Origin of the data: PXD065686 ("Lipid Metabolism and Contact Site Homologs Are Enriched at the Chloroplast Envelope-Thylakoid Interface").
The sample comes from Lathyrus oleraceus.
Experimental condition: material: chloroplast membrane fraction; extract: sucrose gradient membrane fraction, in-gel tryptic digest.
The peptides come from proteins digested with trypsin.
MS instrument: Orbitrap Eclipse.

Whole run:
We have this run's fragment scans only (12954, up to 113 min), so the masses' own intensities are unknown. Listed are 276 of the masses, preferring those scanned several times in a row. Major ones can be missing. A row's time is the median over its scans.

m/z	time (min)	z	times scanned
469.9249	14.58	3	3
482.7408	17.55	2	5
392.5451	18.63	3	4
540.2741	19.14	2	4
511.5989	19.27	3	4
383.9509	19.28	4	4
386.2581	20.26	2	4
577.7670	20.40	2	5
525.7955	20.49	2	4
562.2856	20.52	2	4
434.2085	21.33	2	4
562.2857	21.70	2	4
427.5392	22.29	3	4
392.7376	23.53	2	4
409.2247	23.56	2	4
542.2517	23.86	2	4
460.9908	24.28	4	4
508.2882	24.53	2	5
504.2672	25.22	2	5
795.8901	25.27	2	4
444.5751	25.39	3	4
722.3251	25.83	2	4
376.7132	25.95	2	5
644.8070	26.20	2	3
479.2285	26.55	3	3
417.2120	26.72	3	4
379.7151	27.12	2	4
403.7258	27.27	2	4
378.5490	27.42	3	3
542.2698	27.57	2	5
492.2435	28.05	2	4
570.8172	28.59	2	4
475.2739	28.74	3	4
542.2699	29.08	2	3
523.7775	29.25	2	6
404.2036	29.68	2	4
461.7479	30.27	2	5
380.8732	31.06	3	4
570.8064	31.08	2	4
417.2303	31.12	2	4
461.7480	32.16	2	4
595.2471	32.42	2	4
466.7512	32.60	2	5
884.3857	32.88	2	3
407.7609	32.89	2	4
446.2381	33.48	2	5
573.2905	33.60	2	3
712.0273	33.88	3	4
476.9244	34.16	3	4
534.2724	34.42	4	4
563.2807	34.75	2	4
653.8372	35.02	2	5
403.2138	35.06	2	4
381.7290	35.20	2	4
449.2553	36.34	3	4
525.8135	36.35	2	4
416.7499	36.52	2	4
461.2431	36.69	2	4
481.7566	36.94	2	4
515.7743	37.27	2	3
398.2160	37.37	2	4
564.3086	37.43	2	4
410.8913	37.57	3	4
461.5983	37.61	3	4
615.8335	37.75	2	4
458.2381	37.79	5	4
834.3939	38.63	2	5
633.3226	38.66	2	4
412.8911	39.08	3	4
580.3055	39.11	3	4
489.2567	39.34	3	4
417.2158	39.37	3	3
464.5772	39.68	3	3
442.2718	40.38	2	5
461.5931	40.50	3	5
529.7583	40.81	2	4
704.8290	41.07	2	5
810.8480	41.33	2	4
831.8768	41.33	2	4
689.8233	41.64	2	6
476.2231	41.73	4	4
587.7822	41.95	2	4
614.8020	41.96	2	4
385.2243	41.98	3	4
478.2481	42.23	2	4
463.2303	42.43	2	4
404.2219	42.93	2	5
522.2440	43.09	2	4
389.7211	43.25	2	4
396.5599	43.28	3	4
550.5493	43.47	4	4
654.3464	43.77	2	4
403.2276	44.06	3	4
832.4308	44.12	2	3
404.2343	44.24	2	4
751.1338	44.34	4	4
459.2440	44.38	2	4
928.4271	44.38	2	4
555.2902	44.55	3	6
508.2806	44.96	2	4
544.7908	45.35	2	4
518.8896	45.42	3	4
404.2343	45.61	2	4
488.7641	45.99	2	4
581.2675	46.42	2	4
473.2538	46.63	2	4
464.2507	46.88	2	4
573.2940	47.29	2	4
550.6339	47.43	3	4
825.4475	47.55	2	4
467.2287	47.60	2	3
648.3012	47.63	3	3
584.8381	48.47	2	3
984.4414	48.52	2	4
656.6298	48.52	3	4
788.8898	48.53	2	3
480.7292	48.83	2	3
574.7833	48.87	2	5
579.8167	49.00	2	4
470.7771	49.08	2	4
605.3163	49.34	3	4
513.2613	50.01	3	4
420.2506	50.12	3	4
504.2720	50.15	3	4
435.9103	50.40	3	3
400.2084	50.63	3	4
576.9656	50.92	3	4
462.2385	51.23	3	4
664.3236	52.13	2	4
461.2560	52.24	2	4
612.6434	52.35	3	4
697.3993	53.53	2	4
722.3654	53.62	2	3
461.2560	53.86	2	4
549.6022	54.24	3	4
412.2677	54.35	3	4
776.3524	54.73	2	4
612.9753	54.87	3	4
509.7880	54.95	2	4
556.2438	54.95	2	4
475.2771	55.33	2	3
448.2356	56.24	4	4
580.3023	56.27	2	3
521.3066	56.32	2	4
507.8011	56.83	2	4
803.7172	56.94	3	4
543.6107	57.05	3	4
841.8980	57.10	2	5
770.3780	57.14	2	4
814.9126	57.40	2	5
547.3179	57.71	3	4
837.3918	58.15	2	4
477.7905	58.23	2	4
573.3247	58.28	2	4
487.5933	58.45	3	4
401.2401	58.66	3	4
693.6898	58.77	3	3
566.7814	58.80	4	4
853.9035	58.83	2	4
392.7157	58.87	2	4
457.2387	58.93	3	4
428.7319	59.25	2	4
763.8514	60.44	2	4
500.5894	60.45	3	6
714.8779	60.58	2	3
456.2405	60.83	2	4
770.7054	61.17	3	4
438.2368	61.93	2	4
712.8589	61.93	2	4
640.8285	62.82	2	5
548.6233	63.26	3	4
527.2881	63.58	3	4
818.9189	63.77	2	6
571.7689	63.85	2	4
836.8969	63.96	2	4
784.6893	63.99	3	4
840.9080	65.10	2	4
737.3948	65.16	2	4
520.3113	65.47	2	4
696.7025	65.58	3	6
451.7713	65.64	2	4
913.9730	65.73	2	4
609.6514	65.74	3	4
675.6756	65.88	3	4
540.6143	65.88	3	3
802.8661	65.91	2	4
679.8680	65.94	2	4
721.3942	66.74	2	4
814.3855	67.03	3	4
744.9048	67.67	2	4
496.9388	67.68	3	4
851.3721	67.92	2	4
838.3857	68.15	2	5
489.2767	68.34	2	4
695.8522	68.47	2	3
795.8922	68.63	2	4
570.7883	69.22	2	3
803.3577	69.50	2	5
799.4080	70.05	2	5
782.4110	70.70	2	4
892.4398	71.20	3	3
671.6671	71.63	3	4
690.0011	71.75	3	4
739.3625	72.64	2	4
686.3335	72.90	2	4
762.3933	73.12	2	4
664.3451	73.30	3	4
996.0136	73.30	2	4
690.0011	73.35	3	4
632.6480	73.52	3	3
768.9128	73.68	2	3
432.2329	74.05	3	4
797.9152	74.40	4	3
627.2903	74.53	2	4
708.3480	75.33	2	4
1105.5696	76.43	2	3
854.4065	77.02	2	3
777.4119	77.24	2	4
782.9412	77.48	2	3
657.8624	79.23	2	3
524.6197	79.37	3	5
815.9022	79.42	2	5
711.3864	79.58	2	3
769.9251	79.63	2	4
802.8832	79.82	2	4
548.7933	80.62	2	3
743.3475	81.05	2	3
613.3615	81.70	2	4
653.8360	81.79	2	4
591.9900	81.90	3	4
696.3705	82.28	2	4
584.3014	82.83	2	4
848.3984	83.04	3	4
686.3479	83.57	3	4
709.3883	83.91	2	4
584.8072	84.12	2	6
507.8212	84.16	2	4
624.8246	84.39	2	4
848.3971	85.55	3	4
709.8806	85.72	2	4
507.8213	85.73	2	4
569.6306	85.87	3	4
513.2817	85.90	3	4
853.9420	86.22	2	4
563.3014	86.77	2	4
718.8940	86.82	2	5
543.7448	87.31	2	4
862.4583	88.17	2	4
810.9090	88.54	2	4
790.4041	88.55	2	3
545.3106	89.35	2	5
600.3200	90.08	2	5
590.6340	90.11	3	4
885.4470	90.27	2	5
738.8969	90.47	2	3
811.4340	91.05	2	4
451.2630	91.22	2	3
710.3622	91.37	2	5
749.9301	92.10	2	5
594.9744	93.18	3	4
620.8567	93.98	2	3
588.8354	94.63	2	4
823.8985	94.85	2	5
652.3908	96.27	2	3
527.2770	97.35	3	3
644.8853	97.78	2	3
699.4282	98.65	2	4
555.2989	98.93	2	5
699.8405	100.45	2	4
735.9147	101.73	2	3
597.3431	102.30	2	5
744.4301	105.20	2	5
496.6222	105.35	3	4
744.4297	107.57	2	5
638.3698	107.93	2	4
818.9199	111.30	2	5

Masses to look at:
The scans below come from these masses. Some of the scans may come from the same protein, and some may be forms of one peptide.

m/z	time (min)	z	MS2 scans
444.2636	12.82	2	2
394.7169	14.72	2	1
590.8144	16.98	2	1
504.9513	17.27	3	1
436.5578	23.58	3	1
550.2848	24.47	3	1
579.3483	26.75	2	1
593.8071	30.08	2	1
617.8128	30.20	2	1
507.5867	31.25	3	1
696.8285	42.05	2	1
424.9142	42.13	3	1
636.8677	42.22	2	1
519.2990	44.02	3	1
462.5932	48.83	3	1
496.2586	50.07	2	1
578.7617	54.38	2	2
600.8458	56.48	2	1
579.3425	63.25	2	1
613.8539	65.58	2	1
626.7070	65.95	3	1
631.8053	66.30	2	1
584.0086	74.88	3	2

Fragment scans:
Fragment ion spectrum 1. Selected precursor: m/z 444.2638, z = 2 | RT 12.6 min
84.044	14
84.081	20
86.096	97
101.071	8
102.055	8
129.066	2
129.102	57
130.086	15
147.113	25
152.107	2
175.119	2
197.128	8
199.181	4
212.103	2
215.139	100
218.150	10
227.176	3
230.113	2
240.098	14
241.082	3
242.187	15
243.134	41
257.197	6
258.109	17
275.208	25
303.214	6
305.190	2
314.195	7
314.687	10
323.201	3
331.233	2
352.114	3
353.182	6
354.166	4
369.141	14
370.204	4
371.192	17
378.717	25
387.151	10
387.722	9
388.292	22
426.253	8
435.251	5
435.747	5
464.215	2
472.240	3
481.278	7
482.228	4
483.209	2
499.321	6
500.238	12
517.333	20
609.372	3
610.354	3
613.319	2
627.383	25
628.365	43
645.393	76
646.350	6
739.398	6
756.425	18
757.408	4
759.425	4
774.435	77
Peak annotations:
- 147.113: y1 +K
- 275.208: y2 +K
- 388.292: y3 +L
- 517.333: y4 +E
- 645.393: y5 +Q
- 323.201: y5 2+
- 774.435: y6 +E
- 387.722: y6 2+
- 243.134: b2 +LE
- 371.192: b3 +Q
- 500.238: b4 +E
- 613.319: b5 +L
- 129.102: y1-H2O
- 130.086: y1-NH3
- 257.197: y2-H2O
- 499.321: y4-H2O
- 627.383: y5-H2O
- 628.365: y5-NH3
- 314.195: y5-H2O 2+
- 314.687: y5-NH3 2+
- 756.425: y6-H2O
- 757.408: y6-NH3
- 378.717: y6-H2O 2+
- 353.182: b3-H2O
- 354.166: b3-NH3
- 482.228: b4-H2O
- 483.209: b4-NH3
- 215.139: a2
- 472.240: a4
- 435.747: precursor-NH3 2+
- 230.113: int. EQ-CO
- 240.098: int. EQ-H2O
- 242.187: int. LK
- 258.109: int. EQ
- 369.141: int. EQE-H2O
- 387.151: int. EQE
- 84.044: imm E-H2O
- 84.081: imm K-NH3
- 86.096: imm L/I
- 101.071: imm Q
- 102.055: imm E
Rank 1: LEQELKK (prob. 99%)
From: Acetyl-coenzyme A carboxylase carboxyl transferase subunit alpha, chloroplastic (ACCA, Q41008)

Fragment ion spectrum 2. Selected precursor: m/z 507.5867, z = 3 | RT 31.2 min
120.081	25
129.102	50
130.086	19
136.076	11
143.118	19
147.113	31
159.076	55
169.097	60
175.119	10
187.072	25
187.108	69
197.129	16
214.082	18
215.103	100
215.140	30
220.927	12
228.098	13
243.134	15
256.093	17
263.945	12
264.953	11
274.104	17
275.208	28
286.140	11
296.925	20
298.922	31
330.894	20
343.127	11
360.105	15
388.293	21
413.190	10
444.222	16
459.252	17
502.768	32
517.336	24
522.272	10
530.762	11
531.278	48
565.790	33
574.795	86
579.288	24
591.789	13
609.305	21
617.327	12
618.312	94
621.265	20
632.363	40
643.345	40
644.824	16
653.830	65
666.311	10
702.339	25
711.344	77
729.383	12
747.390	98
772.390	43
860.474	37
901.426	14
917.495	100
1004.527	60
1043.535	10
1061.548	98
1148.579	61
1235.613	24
Peak annotations:
- 147.113: y1 +K
- 275.208: y2 +K
- 388.293: y3 +L
- 517.336: y4 +E
- 632.363: y5 +D
- 747.390: y6 +D
- 860.474: y7 +L
- 917.495: y8 +G
- 459.252: y8 2+
- 1004.527: y9 +S
- 502.768: y9 2+
- 1061.548: y10 +G
- 531.278: y10 2+
- 1148.579: y11 +S
- 574.795: y11 2+
- 1235.613: y12 +S
- 618.312: y12 2+
- 653.830: y13 2+ +A
- 711.344: y14 2+ +D
- 215.103: b2 +VD
- 286.140: b3 +A
- 129.102: y1-H2O
- 130.086: y1-NH3
- 729.383: y6-H2O
- 1043.535: y10-H2O
- 522.272: y10-H2O 2+
- 565.790: y11-H2O 2+
- 609.305: y12-H2O 2+
- 644.824: y13-H2O 2+
- 702.339: y14-H2O 2+
- 187.108: a2
- 159.076: int. AS
- 187.072: int. DA
- 215.140: int. EL-CO
- 243.134: int. EL
- 256.093: int. DAS-H2O
- 274.104: int. DAS
- 360.105: int. DDE
Rank 1: VDASSGSGLDDELKK (prob. 99%)
From: Acetyl-coenzyme A carboxylase carboxyl transferase subunit alpha, chloroplastic (ACCA, Q41008)

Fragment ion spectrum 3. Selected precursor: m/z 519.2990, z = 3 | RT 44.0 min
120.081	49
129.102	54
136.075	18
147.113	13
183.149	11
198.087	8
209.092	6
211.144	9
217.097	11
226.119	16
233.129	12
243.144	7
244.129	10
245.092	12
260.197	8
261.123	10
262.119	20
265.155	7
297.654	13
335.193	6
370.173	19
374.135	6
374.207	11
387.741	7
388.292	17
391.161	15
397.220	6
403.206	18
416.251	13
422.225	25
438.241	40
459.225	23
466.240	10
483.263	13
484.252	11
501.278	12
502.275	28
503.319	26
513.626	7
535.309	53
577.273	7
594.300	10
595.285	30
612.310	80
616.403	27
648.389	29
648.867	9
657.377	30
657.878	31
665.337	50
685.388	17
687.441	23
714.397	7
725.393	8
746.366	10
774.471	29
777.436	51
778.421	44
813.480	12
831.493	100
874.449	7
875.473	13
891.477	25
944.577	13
Peak annotations:
- 147.113: y1 +K
- 260.197: y2 +L
- 388.292: y3 +K
- 503.319: y4 +D
- 616.403: y5 +I
- 687.441: y6 +A
- 774.471: y7 +S
- 387.741: y7 2+
- 831.493: y8 +G
- 416.251: y8 2+
- 944.577: y9 +I
- 657.377: y13 2+
- 714.397: y14 2+ +N
- 243.144: b2 +KN
- 397.220: b4 +PG
- 484.252: b5 +S
- 612.310: b6 +Q
- 725.393: b7 +I
- 129.102: y1-H2O
- 813.480: y8-H2O
- 648.867: y13-NH3 2+
- 226.119: b2-NH3
- 466.240: b5-H2O
- 594.300: b6-H2O
- 595.285: b6-NH3
- 297.654: b6-H2O 2+
- 513.626: precursor-NH3 3+
- 244.129: int. DK
- 370.173: int. PGSQ
- 657.878: y13 2+ iso1
Rank 1: KNPGSQIGSAIDKLK (prob. 99%)
From: Acetyl-coenzyme A carboxylase carboxyl transferase subunit alpha, chloroplastic (ACCA, Q41008)
Likely co-fragmented peptide: FNEIISSTK/2 at m/z 519.78, with b2 262.119, y3 335.193, b3 391.161, y4 422.225, y5 535.309, y6 648.389, y7 777.436, y8 891.477

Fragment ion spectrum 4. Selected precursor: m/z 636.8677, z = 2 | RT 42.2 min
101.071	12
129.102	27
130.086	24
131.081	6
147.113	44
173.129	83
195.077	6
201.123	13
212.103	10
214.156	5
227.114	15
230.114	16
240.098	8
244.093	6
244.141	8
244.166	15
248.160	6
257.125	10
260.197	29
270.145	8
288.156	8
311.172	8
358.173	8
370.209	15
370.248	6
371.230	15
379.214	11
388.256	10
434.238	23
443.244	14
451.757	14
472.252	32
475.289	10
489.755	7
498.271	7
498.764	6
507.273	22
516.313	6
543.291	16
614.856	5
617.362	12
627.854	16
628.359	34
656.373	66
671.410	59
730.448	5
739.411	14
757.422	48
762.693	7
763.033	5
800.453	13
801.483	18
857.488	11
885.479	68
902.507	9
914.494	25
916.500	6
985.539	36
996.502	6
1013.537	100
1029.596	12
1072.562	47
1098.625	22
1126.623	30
Peak annotations:
- 147.113: y1 +K
- 260.197: y2 +I
- 388.256: y3 +Q
- 516.313: y4 +Q
- 617.362: y5 +T
- 730.448: y6 +L
- 801.483: y7 +A
- 1029.596: y9 +ID
- 244.141: b2 +SR
- 472.252: b4 +ID
- 543.291: b5 +A
- 656.373: b6 +L
- 757.422: b7 +T
- 379.214: b7 2+
- 885.479: b8 +Q
- 443.244: b8 2+
- 1013.537: b9 +Q
- 507.273: b9 2+
- 1126.623: b10 +I
- 129.102: y1-H2O
- 130.086: y1-NH3
- 370.248: y3-H2O
- 371.230: y3-NH3
- 227.114: b2-NH3
- 739.411: b7-H2O
- 370.209: b7-H2O 2+
- 434.238: b8-H2O 2+
- 498.271: b9-H2O 2+
- 498.764: b9-NH3 2+
- 857.488: a8
- 985.539: a9
- 1098.625: a10
- 628.359: precursor-NH3 2+
- 212.103: int. TQ-H2O
- 230.114: int. TQ
- 257.125: int. QQ
- 358.173: int. TQQ
- 101.071: imm Q
Rank 1: SRIDALTQQIK (prob. 99%)
From: Acetyl-coenzyme A carboxylase carboxyl transferase subunit alpha, chloroplastic (ACCA, Q41008)

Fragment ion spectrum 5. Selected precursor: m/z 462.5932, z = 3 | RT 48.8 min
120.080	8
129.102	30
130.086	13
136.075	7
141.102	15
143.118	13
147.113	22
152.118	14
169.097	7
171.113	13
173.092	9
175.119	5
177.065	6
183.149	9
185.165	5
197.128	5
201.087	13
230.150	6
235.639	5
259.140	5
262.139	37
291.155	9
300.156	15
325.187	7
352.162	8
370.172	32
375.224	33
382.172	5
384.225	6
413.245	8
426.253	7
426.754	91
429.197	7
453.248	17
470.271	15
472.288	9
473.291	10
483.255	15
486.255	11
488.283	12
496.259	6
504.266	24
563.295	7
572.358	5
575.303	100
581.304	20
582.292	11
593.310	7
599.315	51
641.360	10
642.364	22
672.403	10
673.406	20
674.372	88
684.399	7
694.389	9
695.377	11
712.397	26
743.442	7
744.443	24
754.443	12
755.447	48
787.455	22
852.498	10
Peak annotations:
- 147.113: y1 +K
- 262.139: y2 +D
- 375.224: y3 +L
- 504.266: y4 +E
- 575.303: y5 +A
- 674.372: y6 +V
- 787.455: y7 +I
- 230.150: b2 +KT
- 384.225: b4 +PG
- 599.315: b6 +SQ
- 712.397: b7 +I
- 129.102: y1-H2O
- 130.086: y1-NH3
- 486.255: y4-H2O
- 453.248: b5-H2O
- 581.304: b6-H2O
- 582.292: b6-NH3
- 291.155: b6-H2O 2+
- 694.389: b7-H2O
- 695.377: b7-NH3
- 684.399: a7
- 143.118: int. VA-CO
- 171.113: int. VA
- 173.092: int. AE-CO
- 201.087: int. AE
- 300.156: int. VAE
- 370.172: int. PGSQ
- 429.197: int. AELD
- 483.255: int. PGSQI
Rank 1: KTPGSQIVAELDK (prob. 99%)
From: Acetyl-coenzyme A carboxylase carboxyl transferase subunit alpha, chloroplastic (ACCA, Q41008)

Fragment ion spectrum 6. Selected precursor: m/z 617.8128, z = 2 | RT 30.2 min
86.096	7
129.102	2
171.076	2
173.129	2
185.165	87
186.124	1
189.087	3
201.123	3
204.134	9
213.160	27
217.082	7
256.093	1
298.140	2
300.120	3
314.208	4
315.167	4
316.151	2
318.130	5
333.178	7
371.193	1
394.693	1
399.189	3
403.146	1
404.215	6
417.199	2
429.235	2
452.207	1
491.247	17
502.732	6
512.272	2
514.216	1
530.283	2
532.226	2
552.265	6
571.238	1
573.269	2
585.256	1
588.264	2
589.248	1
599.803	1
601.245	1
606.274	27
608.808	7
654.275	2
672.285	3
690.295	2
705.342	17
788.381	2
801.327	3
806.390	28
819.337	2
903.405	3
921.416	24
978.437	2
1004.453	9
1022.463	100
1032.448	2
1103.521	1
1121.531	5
Peak annotations:
- 204.134: y2 +GK
- 333.178: y3 +E
- 404.215: y4 +A
- 491.247: y5 +S
- 606.274: y6 +D
- 705.342: y7 +V
- 806.390: y8 +T
- 921.416: y9 +D
- 1022.463: y10 +T
- 1121.531: y11 +V
- 213.160: b2 +LV
- 314.208: b3 +T
- 429.235: b4 +D
- 530.283: b5 +T
- 129.102: y1-H2O
- 186.124: y2-H2O
- 315.167: y3-H2O
- 316.151: y3-NH3
- 588.264: y6-H2O
- 589.248: y6-NH3
- 788.381: y8-H2O
- 394.693: y8-H2O 2+
- 903.405: y9-H2O
- 452.207: y9-H2O 2+
- 1004.453: y10-H2O
- 502.732: y10-H2O 2+
- 1103.521: y11-H2O
- 552.265: y11-H2O 2+
- 512.272: b5-H2O
- 185.165: a2
- 608.808: precursor-H2O 2+
- 173.129: int. VT-CO
- 189.087: int. TD-CO
- 201.123: int. VT
- 217.082: int. TD
- 300.120: int. TDT-H2O
- 318.130: int. TDT
- 403.146: int. DSAE
- 417.199: int. VTDT
- 86.096: imm L/I
Rank 1: LVTDTVDSAEGK (prob. 99%)
From: Uncharacterized protein (KIW84_061605, A0A9D4W4R7)

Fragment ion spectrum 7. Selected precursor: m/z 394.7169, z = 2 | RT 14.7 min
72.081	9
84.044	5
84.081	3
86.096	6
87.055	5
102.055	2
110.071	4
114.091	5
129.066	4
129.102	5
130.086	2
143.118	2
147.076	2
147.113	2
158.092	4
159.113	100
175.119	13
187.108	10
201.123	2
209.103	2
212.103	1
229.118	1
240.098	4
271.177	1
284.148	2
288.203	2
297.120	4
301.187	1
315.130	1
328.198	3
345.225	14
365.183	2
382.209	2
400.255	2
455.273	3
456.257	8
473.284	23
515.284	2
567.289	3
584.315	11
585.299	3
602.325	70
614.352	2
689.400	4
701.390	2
Peak annotations:
- 175.119: y1 +R
- 288.203: y2 +L
- 345.225: y3 +G
- 473.284: y4 +Q
- 602.325: y5 +E
- 701.390: y6 +V
- 187.108: b2 +SV
- 158.092: y1-NH3
- 271.177: y2-NH3
- 328.198: y3-NH3
- 455.273: y4-H2O
- 456.257: y4-NH3
- 584.315: y5-H2O
- 585.299: y5-NH3
- 159.113: a2
- 201.123: int. VE-CO
- 229.118: int. VE
- 297.120: int. EQG-H2O
- 315.130: int. EQG
- 72.081: imm V
- 84.044: imm E-H2O
- 86.096: imm L/I
- 102.055: imm E
Rank 1: SVEQGLR (prob. 99%)
From: Transmembrane protein (KIW84_052098, A0A9D4WQU3)
Likely co-fragmented peptide: SSVDVGPK/2 at m/z 394.71, with y1 147.113, y3 301.187, y4 400.255, y5 515.284, y6 614.352

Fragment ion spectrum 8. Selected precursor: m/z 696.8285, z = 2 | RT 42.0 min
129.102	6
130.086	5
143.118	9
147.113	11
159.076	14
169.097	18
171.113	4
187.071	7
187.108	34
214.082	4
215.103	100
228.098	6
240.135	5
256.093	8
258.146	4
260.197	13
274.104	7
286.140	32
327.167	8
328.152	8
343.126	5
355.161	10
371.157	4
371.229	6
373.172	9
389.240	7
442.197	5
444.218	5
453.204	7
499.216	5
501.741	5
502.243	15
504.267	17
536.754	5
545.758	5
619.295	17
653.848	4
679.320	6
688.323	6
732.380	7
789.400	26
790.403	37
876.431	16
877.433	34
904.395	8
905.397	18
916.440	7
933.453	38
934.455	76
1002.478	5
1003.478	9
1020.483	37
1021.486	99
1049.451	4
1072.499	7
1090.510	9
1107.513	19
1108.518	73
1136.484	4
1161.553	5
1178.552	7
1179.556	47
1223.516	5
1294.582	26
Relative to scan 2, this peptide measures about 128.10 Da lighter. Recurring here: that scan's b2, b3 and y1. Moved by the same mass: scan 2's y3 to 260.197 (y2 here), y4 to 389.240 (y3 here), y5 to 504.267 (y4 here), y6 to 619.295 (y5 here), y7 to 732.380 (y6 here).
Peak annotations:
- 147.113: y1 +K
- 260.197: y2 +L
- 389.240: y3 +E
- 504.267: y4 +D
- 619.295: y5 +D
- 732.380: y6 +L
- 789.400: y7 +G
- 876.431: y8 +S
- 933.453: y9 +G
- 1020.483: y10 +S
- 1107.513: y11 +S
- 1178.552: y12 +A
- 215.103: b2 +VD
- 286.140: b3 +A
- 373.172: b4 +S
- 129.102: y1-H2O
- 130.086: y1-NH3
- 371.229: y3-H2O
- 1002.478: y10-H2O
- 501.741: y10-H2O 2+
- 355.161: b4-H2O
- 442.197: b5-H2O
- 499.216: b6-H2O
- 187.108: a2
- 258.146: a3
- 143.118: int. GL-CO
- 159.076: int. AS
- 171.113: int. GL
- 187.071: int. DA
- 256.093: int. DAS-H2O
- 274.104: int. DAS
Rank 1: VDASSGSGLDDELK (prob. 99%)
From: Acetyl-coenzyme A carboxylase carboxyl transferase subunit alpha, chloroplastic (ACCA, Q41008)

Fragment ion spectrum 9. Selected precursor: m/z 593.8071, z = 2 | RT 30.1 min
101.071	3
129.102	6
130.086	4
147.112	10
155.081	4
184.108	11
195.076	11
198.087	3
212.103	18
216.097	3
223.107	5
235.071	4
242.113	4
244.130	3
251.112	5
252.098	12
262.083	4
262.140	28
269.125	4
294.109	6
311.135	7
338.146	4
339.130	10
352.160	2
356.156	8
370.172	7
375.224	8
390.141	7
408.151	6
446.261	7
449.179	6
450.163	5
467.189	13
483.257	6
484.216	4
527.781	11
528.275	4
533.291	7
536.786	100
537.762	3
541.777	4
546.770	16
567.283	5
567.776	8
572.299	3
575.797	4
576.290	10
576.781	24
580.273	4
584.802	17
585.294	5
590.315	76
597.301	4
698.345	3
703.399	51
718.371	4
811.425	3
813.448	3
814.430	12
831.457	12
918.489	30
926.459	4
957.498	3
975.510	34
Peak annotations:
- 147.112: y1 +K
- 262.140: y2 +D
- 375.224: y3 +I
- 446.261: y4 +A
- 533.291: y5 +S
- 590.315: y6 +G
- 703.399: y7 +I
- 831.457: y8 +Q
- 918.489: y9 +S
- 975.510: y10 +G
- 536.786: y11 2+ +P
- 212.103: b2 +NP
- 269.125: b3 +G
- 356.156: b4 +S
- 484.216: b5 +Q
- 597.301: b6 +I
- 129.102: y1-H2O
- 130.086: y1-NH3
- 244.130: y2-H2O
- 572.299: y6-H2O
- 813.448: y8-H2O
- 814.430: y8-NH3
- 957.498: y10-H2O
- 527.781: y11-H2O 2+
- 528.275: y11-NH3 2+
- 195.076: b2-NH3
- 251.112: b3-H2O
- 252.098: b3-NH3
- 338.146: b4-H2O
- 339.130: b4-NH3
- 467.189: b5-NH3
- 580.273: b6-NH3
- 184.108: a2
- 584.802: precursor-H2O 2+
- 585.294: precursor-NH3 2+
- 155.081: int. PG
- 198.087: int. SQ-H2O
- 216.097: int. SQ
- 242.113: int. PGS
- 370.172: int. PGSQ
- 483.257: int. PGSQI
- 101.071: imm Q
Rank 1: NPGSQIGSAIDK (prob. 99%)
From: Acetyl-coenzyme A carboxylase carboxyl transferase subunit alpha, chloroplastic (ACCA, Q41008)

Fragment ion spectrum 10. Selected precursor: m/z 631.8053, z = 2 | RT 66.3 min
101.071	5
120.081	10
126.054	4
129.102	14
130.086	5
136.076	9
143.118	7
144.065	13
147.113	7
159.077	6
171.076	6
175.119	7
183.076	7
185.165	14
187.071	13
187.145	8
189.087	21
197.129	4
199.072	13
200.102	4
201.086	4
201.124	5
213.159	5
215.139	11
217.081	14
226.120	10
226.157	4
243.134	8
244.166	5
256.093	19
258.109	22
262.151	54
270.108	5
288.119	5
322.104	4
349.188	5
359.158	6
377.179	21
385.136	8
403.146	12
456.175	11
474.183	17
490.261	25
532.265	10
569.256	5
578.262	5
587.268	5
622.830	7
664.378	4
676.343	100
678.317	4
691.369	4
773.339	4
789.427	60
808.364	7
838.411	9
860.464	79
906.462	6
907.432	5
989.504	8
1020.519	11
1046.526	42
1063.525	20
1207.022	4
Peak annotations:
- 175.119: y1 +R
- 262.151: y2 +S
- 377.179: y3 +D
- 490.261: y4 +I
- 676.343: y5 +W
- 789.427: y6 +L
- 860.464: y7 +A
- 989.504: y8 +E
- 1046.526: y9 +G
- 217.081: b2 +DT
- 403.146: b4 +GE
- 474.183: b5 +A
- 587.268: b6 +L
- 773.339: b7 +W
- 199.072: b2-H2O
- 256.093: b3-H2O
- 385.136: b4-H2O
- 456.175: b5-H2O
- 569.256: b6-H2O
- 189.087: a2
- 159.077: int. TG
- 183.076: int. EA-H2O
- 187.071: int. GE
- 201.086: int. EA
- 258.109: int. GEA
- 270.108: int. TGE-H2O
- 288.119: int. TGE
- 359.158: int. TGEA
Rank 1: DTGEALWIDSR (prob. 99%)
From: Uncharacterized protein (KIW84_061605, A0A9D4W4R7)

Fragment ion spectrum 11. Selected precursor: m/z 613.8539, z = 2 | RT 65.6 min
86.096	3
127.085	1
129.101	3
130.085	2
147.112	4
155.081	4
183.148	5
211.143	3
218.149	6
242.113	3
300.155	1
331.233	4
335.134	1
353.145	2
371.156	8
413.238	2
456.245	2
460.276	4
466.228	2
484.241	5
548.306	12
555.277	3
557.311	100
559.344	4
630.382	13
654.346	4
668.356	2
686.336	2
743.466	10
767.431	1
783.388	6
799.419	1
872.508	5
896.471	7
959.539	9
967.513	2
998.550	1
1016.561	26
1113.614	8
Peak annotations:
- 147.112: y1 +K
- 218.149: y2 +A
- 331.233: y3 +I
- 460.276: y4 +E
- 559.344: y5 +V
- 630.382: y6 +A
- 743.466: y7 +I
- 872.508: y8 +E
- 959.539: y9 +S
- 1016.561: y10 +G
- 1113.614: y11 +P
- 557.311: y11 2+
- 211.143: b2 +IP
- 484.241: b5 +GSE
- 668.356: b7 +IA
- 767.431: b8 +V
- 896.471: b9 +E
- 129.101: y1-H2O
- 130.085: y1-NH3
- 998.550: y10-H2O
- 548.306: y11-H2O 2+
- 466.228: b5-H2O
- 183.148: a2
- 456.245: a5
- 127.085: int. PG-CO
- 155.081: int. PG
- 242.113: int. PGS
- 300.155: int. AVE
- 371.156: int. PGSE
- 413.238: int. EIAV
- 555.277: int. PGSEIA
- 86.096: imm L/I
Rank 1: IPGSEIAVEIAK (prob. 99%)
From: Acetyl-coenzyme A carboxylase carboxyl transferase subunit alpha, chloroplastic (ACCA, Q41008)

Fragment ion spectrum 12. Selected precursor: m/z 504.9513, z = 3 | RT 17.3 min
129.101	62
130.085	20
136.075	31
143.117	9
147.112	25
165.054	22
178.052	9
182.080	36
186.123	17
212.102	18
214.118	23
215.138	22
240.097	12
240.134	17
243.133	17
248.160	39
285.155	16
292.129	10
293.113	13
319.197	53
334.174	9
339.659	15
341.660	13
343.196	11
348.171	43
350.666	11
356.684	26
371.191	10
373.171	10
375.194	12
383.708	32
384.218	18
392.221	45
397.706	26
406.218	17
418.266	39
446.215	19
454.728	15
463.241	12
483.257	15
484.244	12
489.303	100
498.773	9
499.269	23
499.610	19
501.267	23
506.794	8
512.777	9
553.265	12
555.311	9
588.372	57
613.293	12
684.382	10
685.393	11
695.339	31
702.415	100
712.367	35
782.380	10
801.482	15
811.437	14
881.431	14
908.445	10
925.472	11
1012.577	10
Peak annotations:
- 147.112: y1 +K
- 248.160: y2 +T
- 319.197: y3 +A
- 418.266: y4 +V
- 489.303: y5 +A
- 588.372: y6 +V
- 702.415: y7 +N
- 801.482: y8 +V
- 1012.577: y10 +PN
- 506.794: y10 2+
- 501.267: b4
- 712.367: b6 +PN
- 356.684: b6 2+
- 811.437: b7 +V
- 406.218: b7 2+
- 925.472: b8 +N
- 463.241: b8 2+
- 512.777: b9 2+ +V
- 129.101: y1-H2O
- 130.085: y1-NH3
- 685.393: y7-NH3
- 343.196: y7-NH3 2+
- 240.134: b2-H2O
- 483.257: b4-H2O
- 484.244: b4-NH3
- 695.339: b6-NH3
- 348.171: b6-NH3 2+
- 397.706: b7-NH3 2+
- 908.445: b8-NH3
- 454.728: b8-NH3 2+
- 186.123: int. NV-CO
- 212.102: int. PN
- 214.118: int. NV
- 285.155: int. NVA
- 373.171: int. EKD
Rank 1: KEKDPNVNVAVATK (prob. 99%)
From: NADP-dependent oxidoreductase domain-containing protein (KIW84_055380, A0A9D4X078)

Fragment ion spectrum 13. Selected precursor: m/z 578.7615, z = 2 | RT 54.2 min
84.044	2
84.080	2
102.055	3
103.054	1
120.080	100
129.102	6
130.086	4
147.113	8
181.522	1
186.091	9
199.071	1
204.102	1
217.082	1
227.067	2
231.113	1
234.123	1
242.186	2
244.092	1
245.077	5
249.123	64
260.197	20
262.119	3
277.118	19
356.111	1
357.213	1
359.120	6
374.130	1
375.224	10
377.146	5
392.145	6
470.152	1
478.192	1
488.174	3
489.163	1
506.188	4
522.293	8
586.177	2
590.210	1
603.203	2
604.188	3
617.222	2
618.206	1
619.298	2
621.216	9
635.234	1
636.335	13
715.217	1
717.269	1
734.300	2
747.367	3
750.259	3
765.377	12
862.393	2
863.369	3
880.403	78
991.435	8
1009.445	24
Peak annotations:
- 147.113: y1 +K
- 260.197: y2 +L
- 375.224: y3 +D
- 522.293: y4 +F
- 636.335: y5 +N
- 765.377: y6 +E
- 880.403: y7 +D
- 1009.445: y8 +E
- 277.118: b2 +FE
- 392.145: b3 +D
- 635.234: b5 +EN
- 129.102: y1-H2O
- 130.086: y1-NH3
- 242.186: y2-H2O
- 357.213: y3-H2O
- 747.367: y6-H2O
- 862.393: y7-H2O
- 991.435: y8-H2O
- 617.222: b5-H2O
- 618.206: b5-NH3
- 249.123: a2
- 217.082: int. ED-CO
- 227.067: int. ED-H2O
- 234.123: int. NF-CO
- 244.092: int. EN
- 245.077: int. ED
- 262.119: int. NF
- 359.120: int. DEN
- 377.146: int. NFD
- 506.188: int. DENF
- 84.044: imm E-H2O
- 84.080: imm K-NH3
- 102.055: imm E
- 120.080: imm F
Rank 1: FEDENFDLK (prob. 99%)
From: Peptidyl-prolyl cis-trans isomerase (KIW84_064279, A0A9D4WB51)

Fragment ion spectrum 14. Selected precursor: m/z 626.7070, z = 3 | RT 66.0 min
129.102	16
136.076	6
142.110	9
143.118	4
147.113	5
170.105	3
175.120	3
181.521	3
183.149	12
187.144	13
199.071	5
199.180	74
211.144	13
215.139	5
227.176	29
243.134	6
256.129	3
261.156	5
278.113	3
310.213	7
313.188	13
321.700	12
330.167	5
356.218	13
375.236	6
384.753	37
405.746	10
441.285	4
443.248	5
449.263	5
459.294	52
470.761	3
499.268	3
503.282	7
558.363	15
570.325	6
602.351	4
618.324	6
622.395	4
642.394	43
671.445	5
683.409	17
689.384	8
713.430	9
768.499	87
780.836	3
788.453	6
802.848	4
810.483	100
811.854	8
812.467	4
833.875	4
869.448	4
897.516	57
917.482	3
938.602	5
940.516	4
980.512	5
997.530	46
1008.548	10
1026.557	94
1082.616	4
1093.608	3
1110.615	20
Peak annotations:
- 147.113: y1 +K
- 459.294: y4 +PSK
- 558.363: y5 +V
- 671.445: y6 +L
- 768.499: y7 +P
- 384.753: y7 2+
- 938.602: y9 +GI
- 570.325: b6
- 683.409: b7 +I
- 940.516: b9 +QE
- 470.761: b9 2+
- 997.530: b10 +G
- 499.268: b10 2+
- 1110.615: b11 +I
- 129.102: y1-H2O
- 441.285: y4-H2O
- 980.512: b10-NH3
- 1082.616: a11
- 310.213: int. PLV
- 313.188: int. PSK
- 622.395: int. PLVPSK
Rank 1: KLGVDGIQEGIPLVPSKK (prob. 99%)
From: Acetyl-coenzyme A carboxylase carboxyl transferase subunit alpha, chloroplastic (ACCA, Q41008)
Likely co-fragmented peptide: LIESPAPGIISR/2 at m/z 626.87, with y1 175.120, b2 227.176, b3 356.218, y3 375.236, b4 443.248, y6 642.394, y7 713.430, y8 810.483, y9 897.516, y10 1026.557

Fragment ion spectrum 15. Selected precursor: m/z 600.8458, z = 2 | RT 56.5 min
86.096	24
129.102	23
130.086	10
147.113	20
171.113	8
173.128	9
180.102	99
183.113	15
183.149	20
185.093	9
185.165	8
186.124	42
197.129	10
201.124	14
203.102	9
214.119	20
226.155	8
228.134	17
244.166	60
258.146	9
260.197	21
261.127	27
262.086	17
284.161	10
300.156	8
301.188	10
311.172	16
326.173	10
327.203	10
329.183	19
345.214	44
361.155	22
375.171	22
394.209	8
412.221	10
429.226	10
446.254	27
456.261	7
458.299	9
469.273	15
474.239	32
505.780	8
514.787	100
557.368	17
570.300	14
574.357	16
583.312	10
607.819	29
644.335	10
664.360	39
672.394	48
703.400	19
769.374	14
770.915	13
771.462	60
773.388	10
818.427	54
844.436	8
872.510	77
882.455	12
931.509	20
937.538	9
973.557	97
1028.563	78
Peak annotations:
- 147.113: y1 +K
- 244.166: y2 +P
- 345.214: y3 +T
- 458.299: y4 +L
- 557.368: y5 +V
- 672.394: y6 +D
- 771.462: y7 +V
- 872.510: y8 +T
- 973.557: y9 +T
- 228.134: b3 +AGV
- 329.183: b4 +T
- 129.102: y1-H2O
- 130.086: y1-NH3
- 226.155: y2-H2O
- 327.203: y3-H2O
- 311.172: b4-H2O
- 412.221: b5-H2O
- 301.188: a4
- 258.146: int. GVT
- 86.096: imm L/I
Rank 1: AGVTTVDVLTPK (prob. 99%)
From: H(+)-exporting diphosphatase (KIW84_041225, A0A9D4X9E0)

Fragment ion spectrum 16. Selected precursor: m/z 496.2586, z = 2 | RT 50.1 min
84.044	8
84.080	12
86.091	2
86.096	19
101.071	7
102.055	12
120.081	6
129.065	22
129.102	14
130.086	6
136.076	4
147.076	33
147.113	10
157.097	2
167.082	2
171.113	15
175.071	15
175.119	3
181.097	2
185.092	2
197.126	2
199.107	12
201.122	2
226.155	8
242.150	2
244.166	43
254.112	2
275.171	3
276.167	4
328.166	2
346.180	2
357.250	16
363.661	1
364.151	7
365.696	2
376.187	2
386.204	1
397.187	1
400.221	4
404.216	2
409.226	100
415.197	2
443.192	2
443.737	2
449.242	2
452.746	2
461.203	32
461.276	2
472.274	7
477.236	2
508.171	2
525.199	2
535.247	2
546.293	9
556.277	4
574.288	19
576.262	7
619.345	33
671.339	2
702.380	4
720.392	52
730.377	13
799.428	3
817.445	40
Peak annotations:
- 147.113: y1 +K
- 244.166: y2 +P
- 357.250: y3 +L
- 472.274: y4 +D
- 619.345: y5 +F
- 720.392: y6 +T
- 817.445: y7 +P
- 409.226: y7 2+
- 452.746: y8 2+ +S
- 175.071: b2 +SS
- 129.102: y1-H2O
- 130.086: y1-NH3
- 226.155: y2-H2O
- 702.380: y6-H2O
- 799.428: y7-H2O
- 400.221: y7-H2O 2+
- 443.737: y8-H2O 2+
- 254.112: b3-H2O
- 147.076: a2
- 157.097: int. SP-CO
- 167.082: int. SP-H2O
- 171.113: int. PT-CO
- 181.097: int. PT-H2O
- 185.092: int. SP
- 199.107: int. PT
- 364.151: int. TFD
- 376.187: int. FDL
- 461.203: int. PTFD
- 477.236: int. TFDL
- 574.288: int. PTFDL
- 671.339: int. PTFDLP
- 84.080: imm K-NH3
- 86.096: imm L/I
- 120.081: imm F
Rank 1: SSPTFDLPK (prob. 99%)
From: NAD(P)H-quinone oxidoreductase subunit H, chloroplastic (ndhH, A0A0F6NFX6)

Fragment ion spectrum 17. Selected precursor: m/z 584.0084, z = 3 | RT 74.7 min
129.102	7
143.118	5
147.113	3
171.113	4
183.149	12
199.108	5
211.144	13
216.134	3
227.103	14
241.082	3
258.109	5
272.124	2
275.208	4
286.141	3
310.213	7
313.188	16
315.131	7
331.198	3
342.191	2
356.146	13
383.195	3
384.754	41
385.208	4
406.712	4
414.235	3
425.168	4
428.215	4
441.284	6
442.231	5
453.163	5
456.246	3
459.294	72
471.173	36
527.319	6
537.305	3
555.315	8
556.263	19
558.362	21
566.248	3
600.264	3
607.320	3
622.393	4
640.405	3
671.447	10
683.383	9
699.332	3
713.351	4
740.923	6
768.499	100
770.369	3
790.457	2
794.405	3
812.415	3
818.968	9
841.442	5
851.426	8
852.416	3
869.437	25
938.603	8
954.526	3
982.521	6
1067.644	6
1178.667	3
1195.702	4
Relative to scan 14, this peptide measures about 128.10 Da lighter. Shared peaks include scan 14's y1, y4, y5, y6, y7, y7 2+ and y9. Shifted by that mass: scan 14's b6 to 442.231 (b5 here), b7 to 555.315 (b6 here), b9 to 812.415 (b8 here), b10 to 869.437 (b9 here), b11 to 982.521 (b10 here).
Peak annotations:
- 147.113: y1 +K
- 275.208: y2 +K
- 459.294: y4 +PS
- 558.362: y5 +V
- 671.447: y6 +L
- 768.499: y7 +P
- 384.754: y7 2+
- 938.603: y9 +GI
- 1067.644: y10 +E
- 1195.702: y11 +Q
- 740.923: y14 2+ +DGI
- 790.457: y15 2+ +V
- 818.968: y16 2+ +G
- 171.113: b2 +LG
- 385.208: b4 +VD
- 442.231: b5 +G
- 555.315: b6 +I
- 812.415: b8 +QE
- 869.437: b9 +G
- 982.521: b10 +I
- 129.102: y1-H2O
- 441.284: y4-H2O
- 537.305: b6-H2O
- 794.405: b8-H2O
- 851.426: b9-H2O
- 852.416: b9-NH3
- 143.118: a2
- 414.235: a5
- 527.319: a6
- 841.442: a9
- 954.526: a10
- 183.149: int. IP-CO
- 211.144: int. IP
- 216.134: int. SK
- 258.109: int. QE
- 272.124: int. GVD
- 286.141: int. DGI
- 310.213: int. PLV
- 313.188: int. PSK
- 315.131: int. QEG
- 428.215: int. GIQE
- 622.393: int. PLVPSK
Rank 1: LGVDGIQEGIPLVPSKK (prob. 99%)
From: Acetyl-coenzyme A carboxylase carboxyl transferase subunit alpha, chloroplastic (ACCA, Q41008)

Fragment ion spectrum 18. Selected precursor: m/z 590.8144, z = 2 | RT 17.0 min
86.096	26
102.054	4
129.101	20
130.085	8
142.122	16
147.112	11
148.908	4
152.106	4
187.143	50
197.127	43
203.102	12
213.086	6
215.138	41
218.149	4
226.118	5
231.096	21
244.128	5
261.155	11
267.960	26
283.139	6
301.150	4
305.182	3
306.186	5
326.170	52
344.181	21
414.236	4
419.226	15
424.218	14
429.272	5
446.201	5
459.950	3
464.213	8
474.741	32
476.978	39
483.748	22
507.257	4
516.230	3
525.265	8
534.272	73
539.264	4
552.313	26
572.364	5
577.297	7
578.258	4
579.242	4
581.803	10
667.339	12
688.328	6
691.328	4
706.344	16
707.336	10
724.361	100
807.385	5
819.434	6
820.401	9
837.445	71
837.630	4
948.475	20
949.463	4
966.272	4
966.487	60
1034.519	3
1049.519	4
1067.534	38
Peak annotations:
- 147.112: y1 +K
- 261.155: y2 +N
- 424.218: y3 +Y
- 552.313: y4 +K
- 667.339: y5 +D
- 724.361: y6 +G
- 837.445: y7 +I
- 419.226: y7 2+
- 966.487: y8 +E
- 483.748: y8 2+
- 1067.534: y9 +T
- 534.272: y9 2+
- 215.138: b2 +IT
- 344.181: b3 +E
- 1034.519: b9
- 129.101: y1-H2O
- 130.085: y1-NH3
- 244.128: y2-NH3
- 706.344: y6-H2O
- 707.336: y6-NH3
- 819.434: y7-H2O
- 948.475: y8-H2O
- 949.463: y8-NH3
- 474.741: y8-H2O 2+
- 1049.519: y9-H2O
- 525.265: y9-H2O 2+
- 197.127: b2-H2O
- 326.170: b3-H2O
- 187.143: a2
- 581.803: precursor-H2O 2+
- 203.102: int. TE-CO
- 213.086: int. TE-H2O
- 231.096: int. TE
- 301.150: int. GDK
- 414.236: int. IGDK
- 464.213: int. GDKY
- 86.096: imm L/I
- 102.054: imm E
Rank 1: ITEIGDKYNK (prob. 99%)
From: NADP-dependent oxidoreductase domain-containing protein (KIW84_055380, A0A9D4X078)

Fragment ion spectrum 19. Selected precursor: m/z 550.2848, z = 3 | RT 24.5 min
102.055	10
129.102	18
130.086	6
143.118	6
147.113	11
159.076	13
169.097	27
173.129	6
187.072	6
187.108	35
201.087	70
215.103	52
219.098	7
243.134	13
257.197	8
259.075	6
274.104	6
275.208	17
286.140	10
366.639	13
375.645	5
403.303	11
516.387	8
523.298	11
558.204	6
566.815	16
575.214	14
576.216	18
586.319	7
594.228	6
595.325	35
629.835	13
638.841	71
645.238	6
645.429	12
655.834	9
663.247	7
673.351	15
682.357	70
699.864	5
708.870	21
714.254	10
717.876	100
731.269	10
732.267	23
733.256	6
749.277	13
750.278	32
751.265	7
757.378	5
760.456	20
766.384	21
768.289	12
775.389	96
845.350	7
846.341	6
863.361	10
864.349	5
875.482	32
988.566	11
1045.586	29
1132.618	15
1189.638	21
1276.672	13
Compared with scan 2, the neutral mass is about 128.09 Da heavier. Shared peaks include scan 2's b2, b3, y1 and y2. Shifted by that mass: scan 2's y3 to 516.387 (y4 here), y4 to 645.429 (y5 here), y5 to 760.456 (y6 here), y6 to 875.482 (y7 here), y7 to 988.566 (y8 here).
Peak annotations:
- 147.113: y1 +K
- 275.208: y2 +K
- 403.303: y3 +K
- 516.387: y4 +L
- 645.429: y5 +E
- 760.456: y6 +D
- 875.482: y7 +D
- 988.566: y8 +L
- 1045.586: y9 +G
- 523.298: y9 2+
- 1132.618: y10 +S
- 566.815: y10 2+
- 1189.638: y11 +G
- 595.325: y11 2+
- 1276.672: y12 +S
- 638.841: y12 2+
- 682.357: y13 2+ +S
- 717.876: y14 2+ +A
- 775.389: y15 2+ +D
- 215.103: b2 +VD
- 286.140: b3 +A
- 129.102: y1-H2O
- 130.086: y1-NH3
- 257.197: y2-H2O
- 586.319: y11-H2O 2+
- 629.835: y12-H2O 2+
- 673.351: y13-H2O 2+
- 708.870: y14-H2O 2+
- 766.384: y15-H2O 2+
- 187.108: a2
- 159.076: int. AS
- 187.072: int. DA
- 243.134: int. EL
- 274.104: int. DAS
- 102.055: imm E
Rank 1: VDASSGSGLDDELKKK (prob. 99%)
From: Acetyl-coenzyme A carboxylase carboxyl transferase subunit alpha, chloroplastic (ACCA, Q41008)

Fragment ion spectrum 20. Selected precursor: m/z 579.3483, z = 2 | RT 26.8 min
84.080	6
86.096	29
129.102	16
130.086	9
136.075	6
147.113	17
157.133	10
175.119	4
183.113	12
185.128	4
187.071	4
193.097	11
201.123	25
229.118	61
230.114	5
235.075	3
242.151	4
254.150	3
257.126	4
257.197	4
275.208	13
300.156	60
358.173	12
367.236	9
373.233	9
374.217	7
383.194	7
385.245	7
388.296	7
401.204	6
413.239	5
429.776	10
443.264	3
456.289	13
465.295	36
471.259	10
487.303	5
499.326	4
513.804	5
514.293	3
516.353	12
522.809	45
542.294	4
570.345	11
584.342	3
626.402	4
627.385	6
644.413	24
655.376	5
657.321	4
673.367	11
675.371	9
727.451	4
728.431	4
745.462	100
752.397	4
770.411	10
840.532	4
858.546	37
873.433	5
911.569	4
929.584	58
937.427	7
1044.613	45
Peak annotations:
- 147.113: y1 +K
- 275.208: y2 +K
- 388.296: y3 +I
- 516.353: y4 +Q
- 644.413: y5 +Q
- 745.462: y6 +T
- 373.233: y6 2+
- 858.546: y7 +L
- 429.776: y7 2+
- 929.584: y8 +A
- 465.295: y8 2+
- 1044.613: y9 +D
- 522.809: y9 2+
- 229.118: b2 +ID
- 300.156: b3 +A
- 413.239: b4 +L
- 514.293: b5 +T
- 770.411: b7 +QQ
- 129.102: y1-H2O
- 130.086: y1-NH3
- 257.197: y2-H2O
- 499.326: y4-NH3
- 627.385: y5-NH3
- 727.451: y6-H2O
- 728.431: y6-NH3
- 840.532: y7-H2O
- 911.569: y8-H2O
- 456.289: y8-H2O 2+
- 513.804: y9-H2O 2+
- 752.397: b7-H2O
- 201.123: a2
- 385.245: a4
- 570.345: precursor-H2O 2+
- 157.133: int. AL-CO
- 185.128: int. AL
- 187.071: int. DA
- 230.114: int. TQ
- 242.151: int. QI
- 257.126: int. QQ
- 358.173: int. TQQ
- 401.204: int. DALT
- 471.259: int. LTQQ
- 84.080: imm K-NH3
- 86.096: imm L/I
Rank 1: IDALTQQIKK (prob. 99%)
From: Acetyl-coenzyme A carboxylase carboxyl transferase subunit alpha, chloroplastic (ACCA, Q41008)

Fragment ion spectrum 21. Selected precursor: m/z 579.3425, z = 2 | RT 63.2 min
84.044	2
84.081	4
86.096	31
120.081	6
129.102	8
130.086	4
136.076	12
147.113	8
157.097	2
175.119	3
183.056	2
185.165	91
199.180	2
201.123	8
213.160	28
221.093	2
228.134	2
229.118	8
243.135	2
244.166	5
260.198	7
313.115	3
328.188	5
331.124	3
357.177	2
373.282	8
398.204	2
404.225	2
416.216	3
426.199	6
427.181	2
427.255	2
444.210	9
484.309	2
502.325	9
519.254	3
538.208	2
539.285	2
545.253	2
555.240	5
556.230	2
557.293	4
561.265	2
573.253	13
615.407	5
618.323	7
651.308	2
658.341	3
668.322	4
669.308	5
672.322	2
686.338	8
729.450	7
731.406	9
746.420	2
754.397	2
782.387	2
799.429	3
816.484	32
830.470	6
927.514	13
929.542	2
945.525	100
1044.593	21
Peak annotations:
- 147.113: y1 +K
- 260.198: y2 +L
- 373.282: y3 +I
- 502.325: y4 +E
- 615.407: y5 +L
- 729.450: y6 +N
- 816.484: y7 +S
- 945.525: y8 +E
- 1044.593: y9 +V
- 213.160: b2 +IV
- 129.102: y1-H2O
- 130.086: y1-NH3
- 484.309: y4-H2O
- 927.514: y8-H2O
- 185.165: a2
- 228.134: int. NL
- 243.135: int. LE
- 313.115: int. ESN-H2O
- 331.124: int. ESN
- 357.177: int. NLE
- 444.210: int. ESNL
- 84.044: imm E-H2O
- 84.081: imm K-NH3
- 86.096: imm L/I
Rank 1: IVESNLEILK (prob. 99%)
From: ABC transporter I member 6 (KIW84_070608, A0A9D4VGH4)
Likely co-fragmented peptide: IDVVIVDTAGR/2 at m/z 579.33, with y1 175.119, b2 229.118, b3 328.188, y4 404.225, b4 427.255, y5 519.254, y6 618.323, y7 731.406, y8 830.470, y9 929.542

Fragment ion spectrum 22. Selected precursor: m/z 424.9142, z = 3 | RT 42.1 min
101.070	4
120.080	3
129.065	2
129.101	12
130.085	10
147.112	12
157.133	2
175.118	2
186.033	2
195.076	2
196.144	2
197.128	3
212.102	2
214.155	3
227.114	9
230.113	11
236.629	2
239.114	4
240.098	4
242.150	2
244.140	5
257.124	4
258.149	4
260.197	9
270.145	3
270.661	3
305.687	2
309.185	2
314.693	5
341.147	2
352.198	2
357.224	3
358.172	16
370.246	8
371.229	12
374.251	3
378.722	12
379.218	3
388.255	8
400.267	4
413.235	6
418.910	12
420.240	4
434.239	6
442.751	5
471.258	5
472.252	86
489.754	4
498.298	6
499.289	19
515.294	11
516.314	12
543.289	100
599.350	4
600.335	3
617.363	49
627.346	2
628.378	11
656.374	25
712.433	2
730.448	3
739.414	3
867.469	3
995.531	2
The same neutral mass as scan 4, in a different charge state and at about the same time. Shared peaks include scan 4's b6, b7 2+, y1, y2, y3, y4, y5 and y6.
Peak annotations:
- 147.112: y1 +K
- 260.197: y2 +I
- 388.255: y3 +Q
- 516.314: y4 +Q
- 617.363: y5 +T
- 309.185: y5 2+
- 730.448: y6 +L
- 244.140: b2 +SR
- 357.224: b3 +I
- 472.252: b4 +D
- 236.629: b4 2+
- 543.289: b5 +A
- 656.374: b6 +L
- 379.218: b7 2+ +T
- 129.101: y1-H2O
- 130.085: y1-NH3
- 370.246: y3-H2O
- 371.229: y3-NH3
- 499.289: y4-NH3
- 599.350: y5-H2O
- 600.335: y5-NH3
- 712.433: y6-H2O
- 227.114: b2-NH3
- 739.414: b7-H2O
- 867.469: b8-H2O
- 434.239: b8-H2O 2+
- 995.531: b9-H2O
- 515.294: a5
- 628.378: a6
- 418.910: precursor-H2O 3+
- 212.102: int. TQ-H2O
- 214.155: int. QI-CO
- 230.113: int. TQ
- 242.150: int. QI
- 257.124: int. QQ
- 358.172: int. TQQ
- 471.258: int. LTQQ
- 101.070: imm Q
Rank 1: SRIDALTQQIK (prob. 99%)
From: Acetyl-coenzyme A carboxylase carboxyl transferase subunit alpha, chloroplastic (ACCA, Q41008)

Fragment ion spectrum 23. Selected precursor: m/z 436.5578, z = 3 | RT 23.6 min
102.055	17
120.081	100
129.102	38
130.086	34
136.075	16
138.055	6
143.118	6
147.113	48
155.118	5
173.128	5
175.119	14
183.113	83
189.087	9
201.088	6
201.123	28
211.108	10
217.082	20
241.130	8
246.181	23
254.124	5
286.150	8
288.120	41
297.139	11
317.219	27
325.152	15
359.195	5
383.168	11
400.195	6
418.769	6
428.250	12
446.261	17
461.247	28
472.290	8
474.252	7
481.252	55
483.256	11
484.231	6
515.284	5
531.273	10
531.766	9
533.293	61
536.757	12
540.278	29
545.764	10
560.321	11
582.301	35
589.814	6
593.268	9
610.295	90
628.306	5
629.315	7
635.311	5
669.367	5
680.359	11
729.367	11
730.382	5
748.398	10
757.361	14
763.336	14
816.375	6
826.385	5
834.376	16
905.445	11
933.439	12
Peak annotations:
- 147.113: y1 +K
- 246.181: y2 +V
- 317.219: y3 +A
- 446.261: y4 +E
- 533.293: y5 +S
- 680.359: y6 +F
- 483.256: y8 2+ +RE
- 540.278: y9 2+ +N
- 589.814: y10 2+ +V
- 628.306: b5
- 129.102: y1-H2O
- 130.086: y1-NH3
- 428.250: y4-H2O
- 515.284: y5-H2O
- 474.252: y8-H2O 2+
- 531.273: y9-H2O 2+
- 531.766: y9-NH3 2+
- 211.108: b2-H2O
- 325.152: b3-H2O
- 481.252: b4-H2O
- 241.130: b4-H2O 2+
- 610.295: b5-H2O
- 757.361: b6-H2O
- 102.055: a1
- 201.123: a2
- 189.087: int. SE-CO
- 201.088: int. EA
- 217.082: int. SE
- 286.150: int. RE
- 288.120: int. SEA
- 400.195: int. NRE
- 120.081: imm F
Rank 1: EVNREFSEAVK (prob. 99%)
From: Acetyl-coenzyme A carboxylase carboxyl transferase subunit alpha, chloroplastic (ACCA, Q41008)

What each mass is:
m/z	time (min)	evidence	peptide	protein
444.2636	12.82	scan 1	LEQELKK	ACCA
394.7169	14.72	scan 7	SVEQGLR	Transmembrane protein (A0A9D4WQU3)
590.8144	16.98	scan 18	ITEIGDKYNK	NADP-dependent oxidoreductase domain-containing protein (A0A9D4X078)
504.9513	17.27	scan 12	KEKDPNVNVAVATK	NADP-dependent oxidoreductase domain-containing protein (A0A9D4X078)
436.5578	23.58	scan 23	EVNREFSEAVK	ACCA
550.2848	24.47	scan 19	VDASSGSGLDDELKKK	ACCA
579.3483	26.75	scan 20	IDALTQQIKK	ACCA
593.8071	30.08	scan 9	NPGSQIGSAIDK	ACCA
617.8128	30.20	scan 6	LVTDTVDSAEGK	Uncharacterized protein (A0A9D4W4R7)
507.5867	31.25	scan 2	VDASSGSGLDDELKK	ACCA
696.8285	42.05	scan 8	VDASSGSGLDDELK	ACCA
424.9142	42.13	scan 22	SRIDALTQQIK	ACCA
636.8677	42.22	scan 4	SRIDALTQQIK	ACCA
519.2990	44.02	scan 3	KNPGSQIGSAIDKLK	ACCA
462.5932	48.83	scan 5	KTPGSQIVAELDK	ACCA
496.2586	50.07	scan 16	SSPTFDLPK	ndhH
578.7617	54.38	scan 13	FEDENFDLK	Peptidyl-prolyl cis-trans isomerase (A0A9D4WB51)
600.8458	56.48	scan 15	AGVTTVDVLTPK	H(+)-exporting diphosphatase (A0A9D4X9E0)
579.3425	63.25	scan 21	IVESNLEILK	ABC transporter I member 6 (A0A9D4VGH4)
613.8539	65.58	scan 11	IPGSEIAVEIAK	ACCA
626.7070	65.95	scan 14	KLGVDGIQEGIPLVPSKK	ACCA
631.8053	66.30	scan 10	DTGEALWIDSR	Uncharacterized protein (A0A9D4W4R7)
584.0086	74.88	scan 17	LGVDGIQEGIPLVPSKK	ACCA

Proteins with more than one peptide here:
- Scans 1, 2, 3, 4, 5, 8, 9, 11, 14, 17, 19, 20, 22 and 23: 13 peptides of Acetyl-coenzyme A carboxylase carboxyl transferase subunit alpha, chloroplastic (ACCA, Q41008). These scans cover residues 399-416, 462-476, 490-502, 549-560, 590-600, 691-697, 722-737 and 822-833 of its 875 residues.
- Scans 6 and 10: 2 peptides of Uncharacterized protein (KIW84_061605, A0A9D4W4R7). These scans cover residues 144-155 and 238-248 of its 288 residues.
- Scans 12 and 18: 2 peptides of NADP-dependent oxidoreductase domain-containing protein (KIW84_055380, A0A9D4X078). These scans cover residues 147-160 and 319-328 of its 393 residues.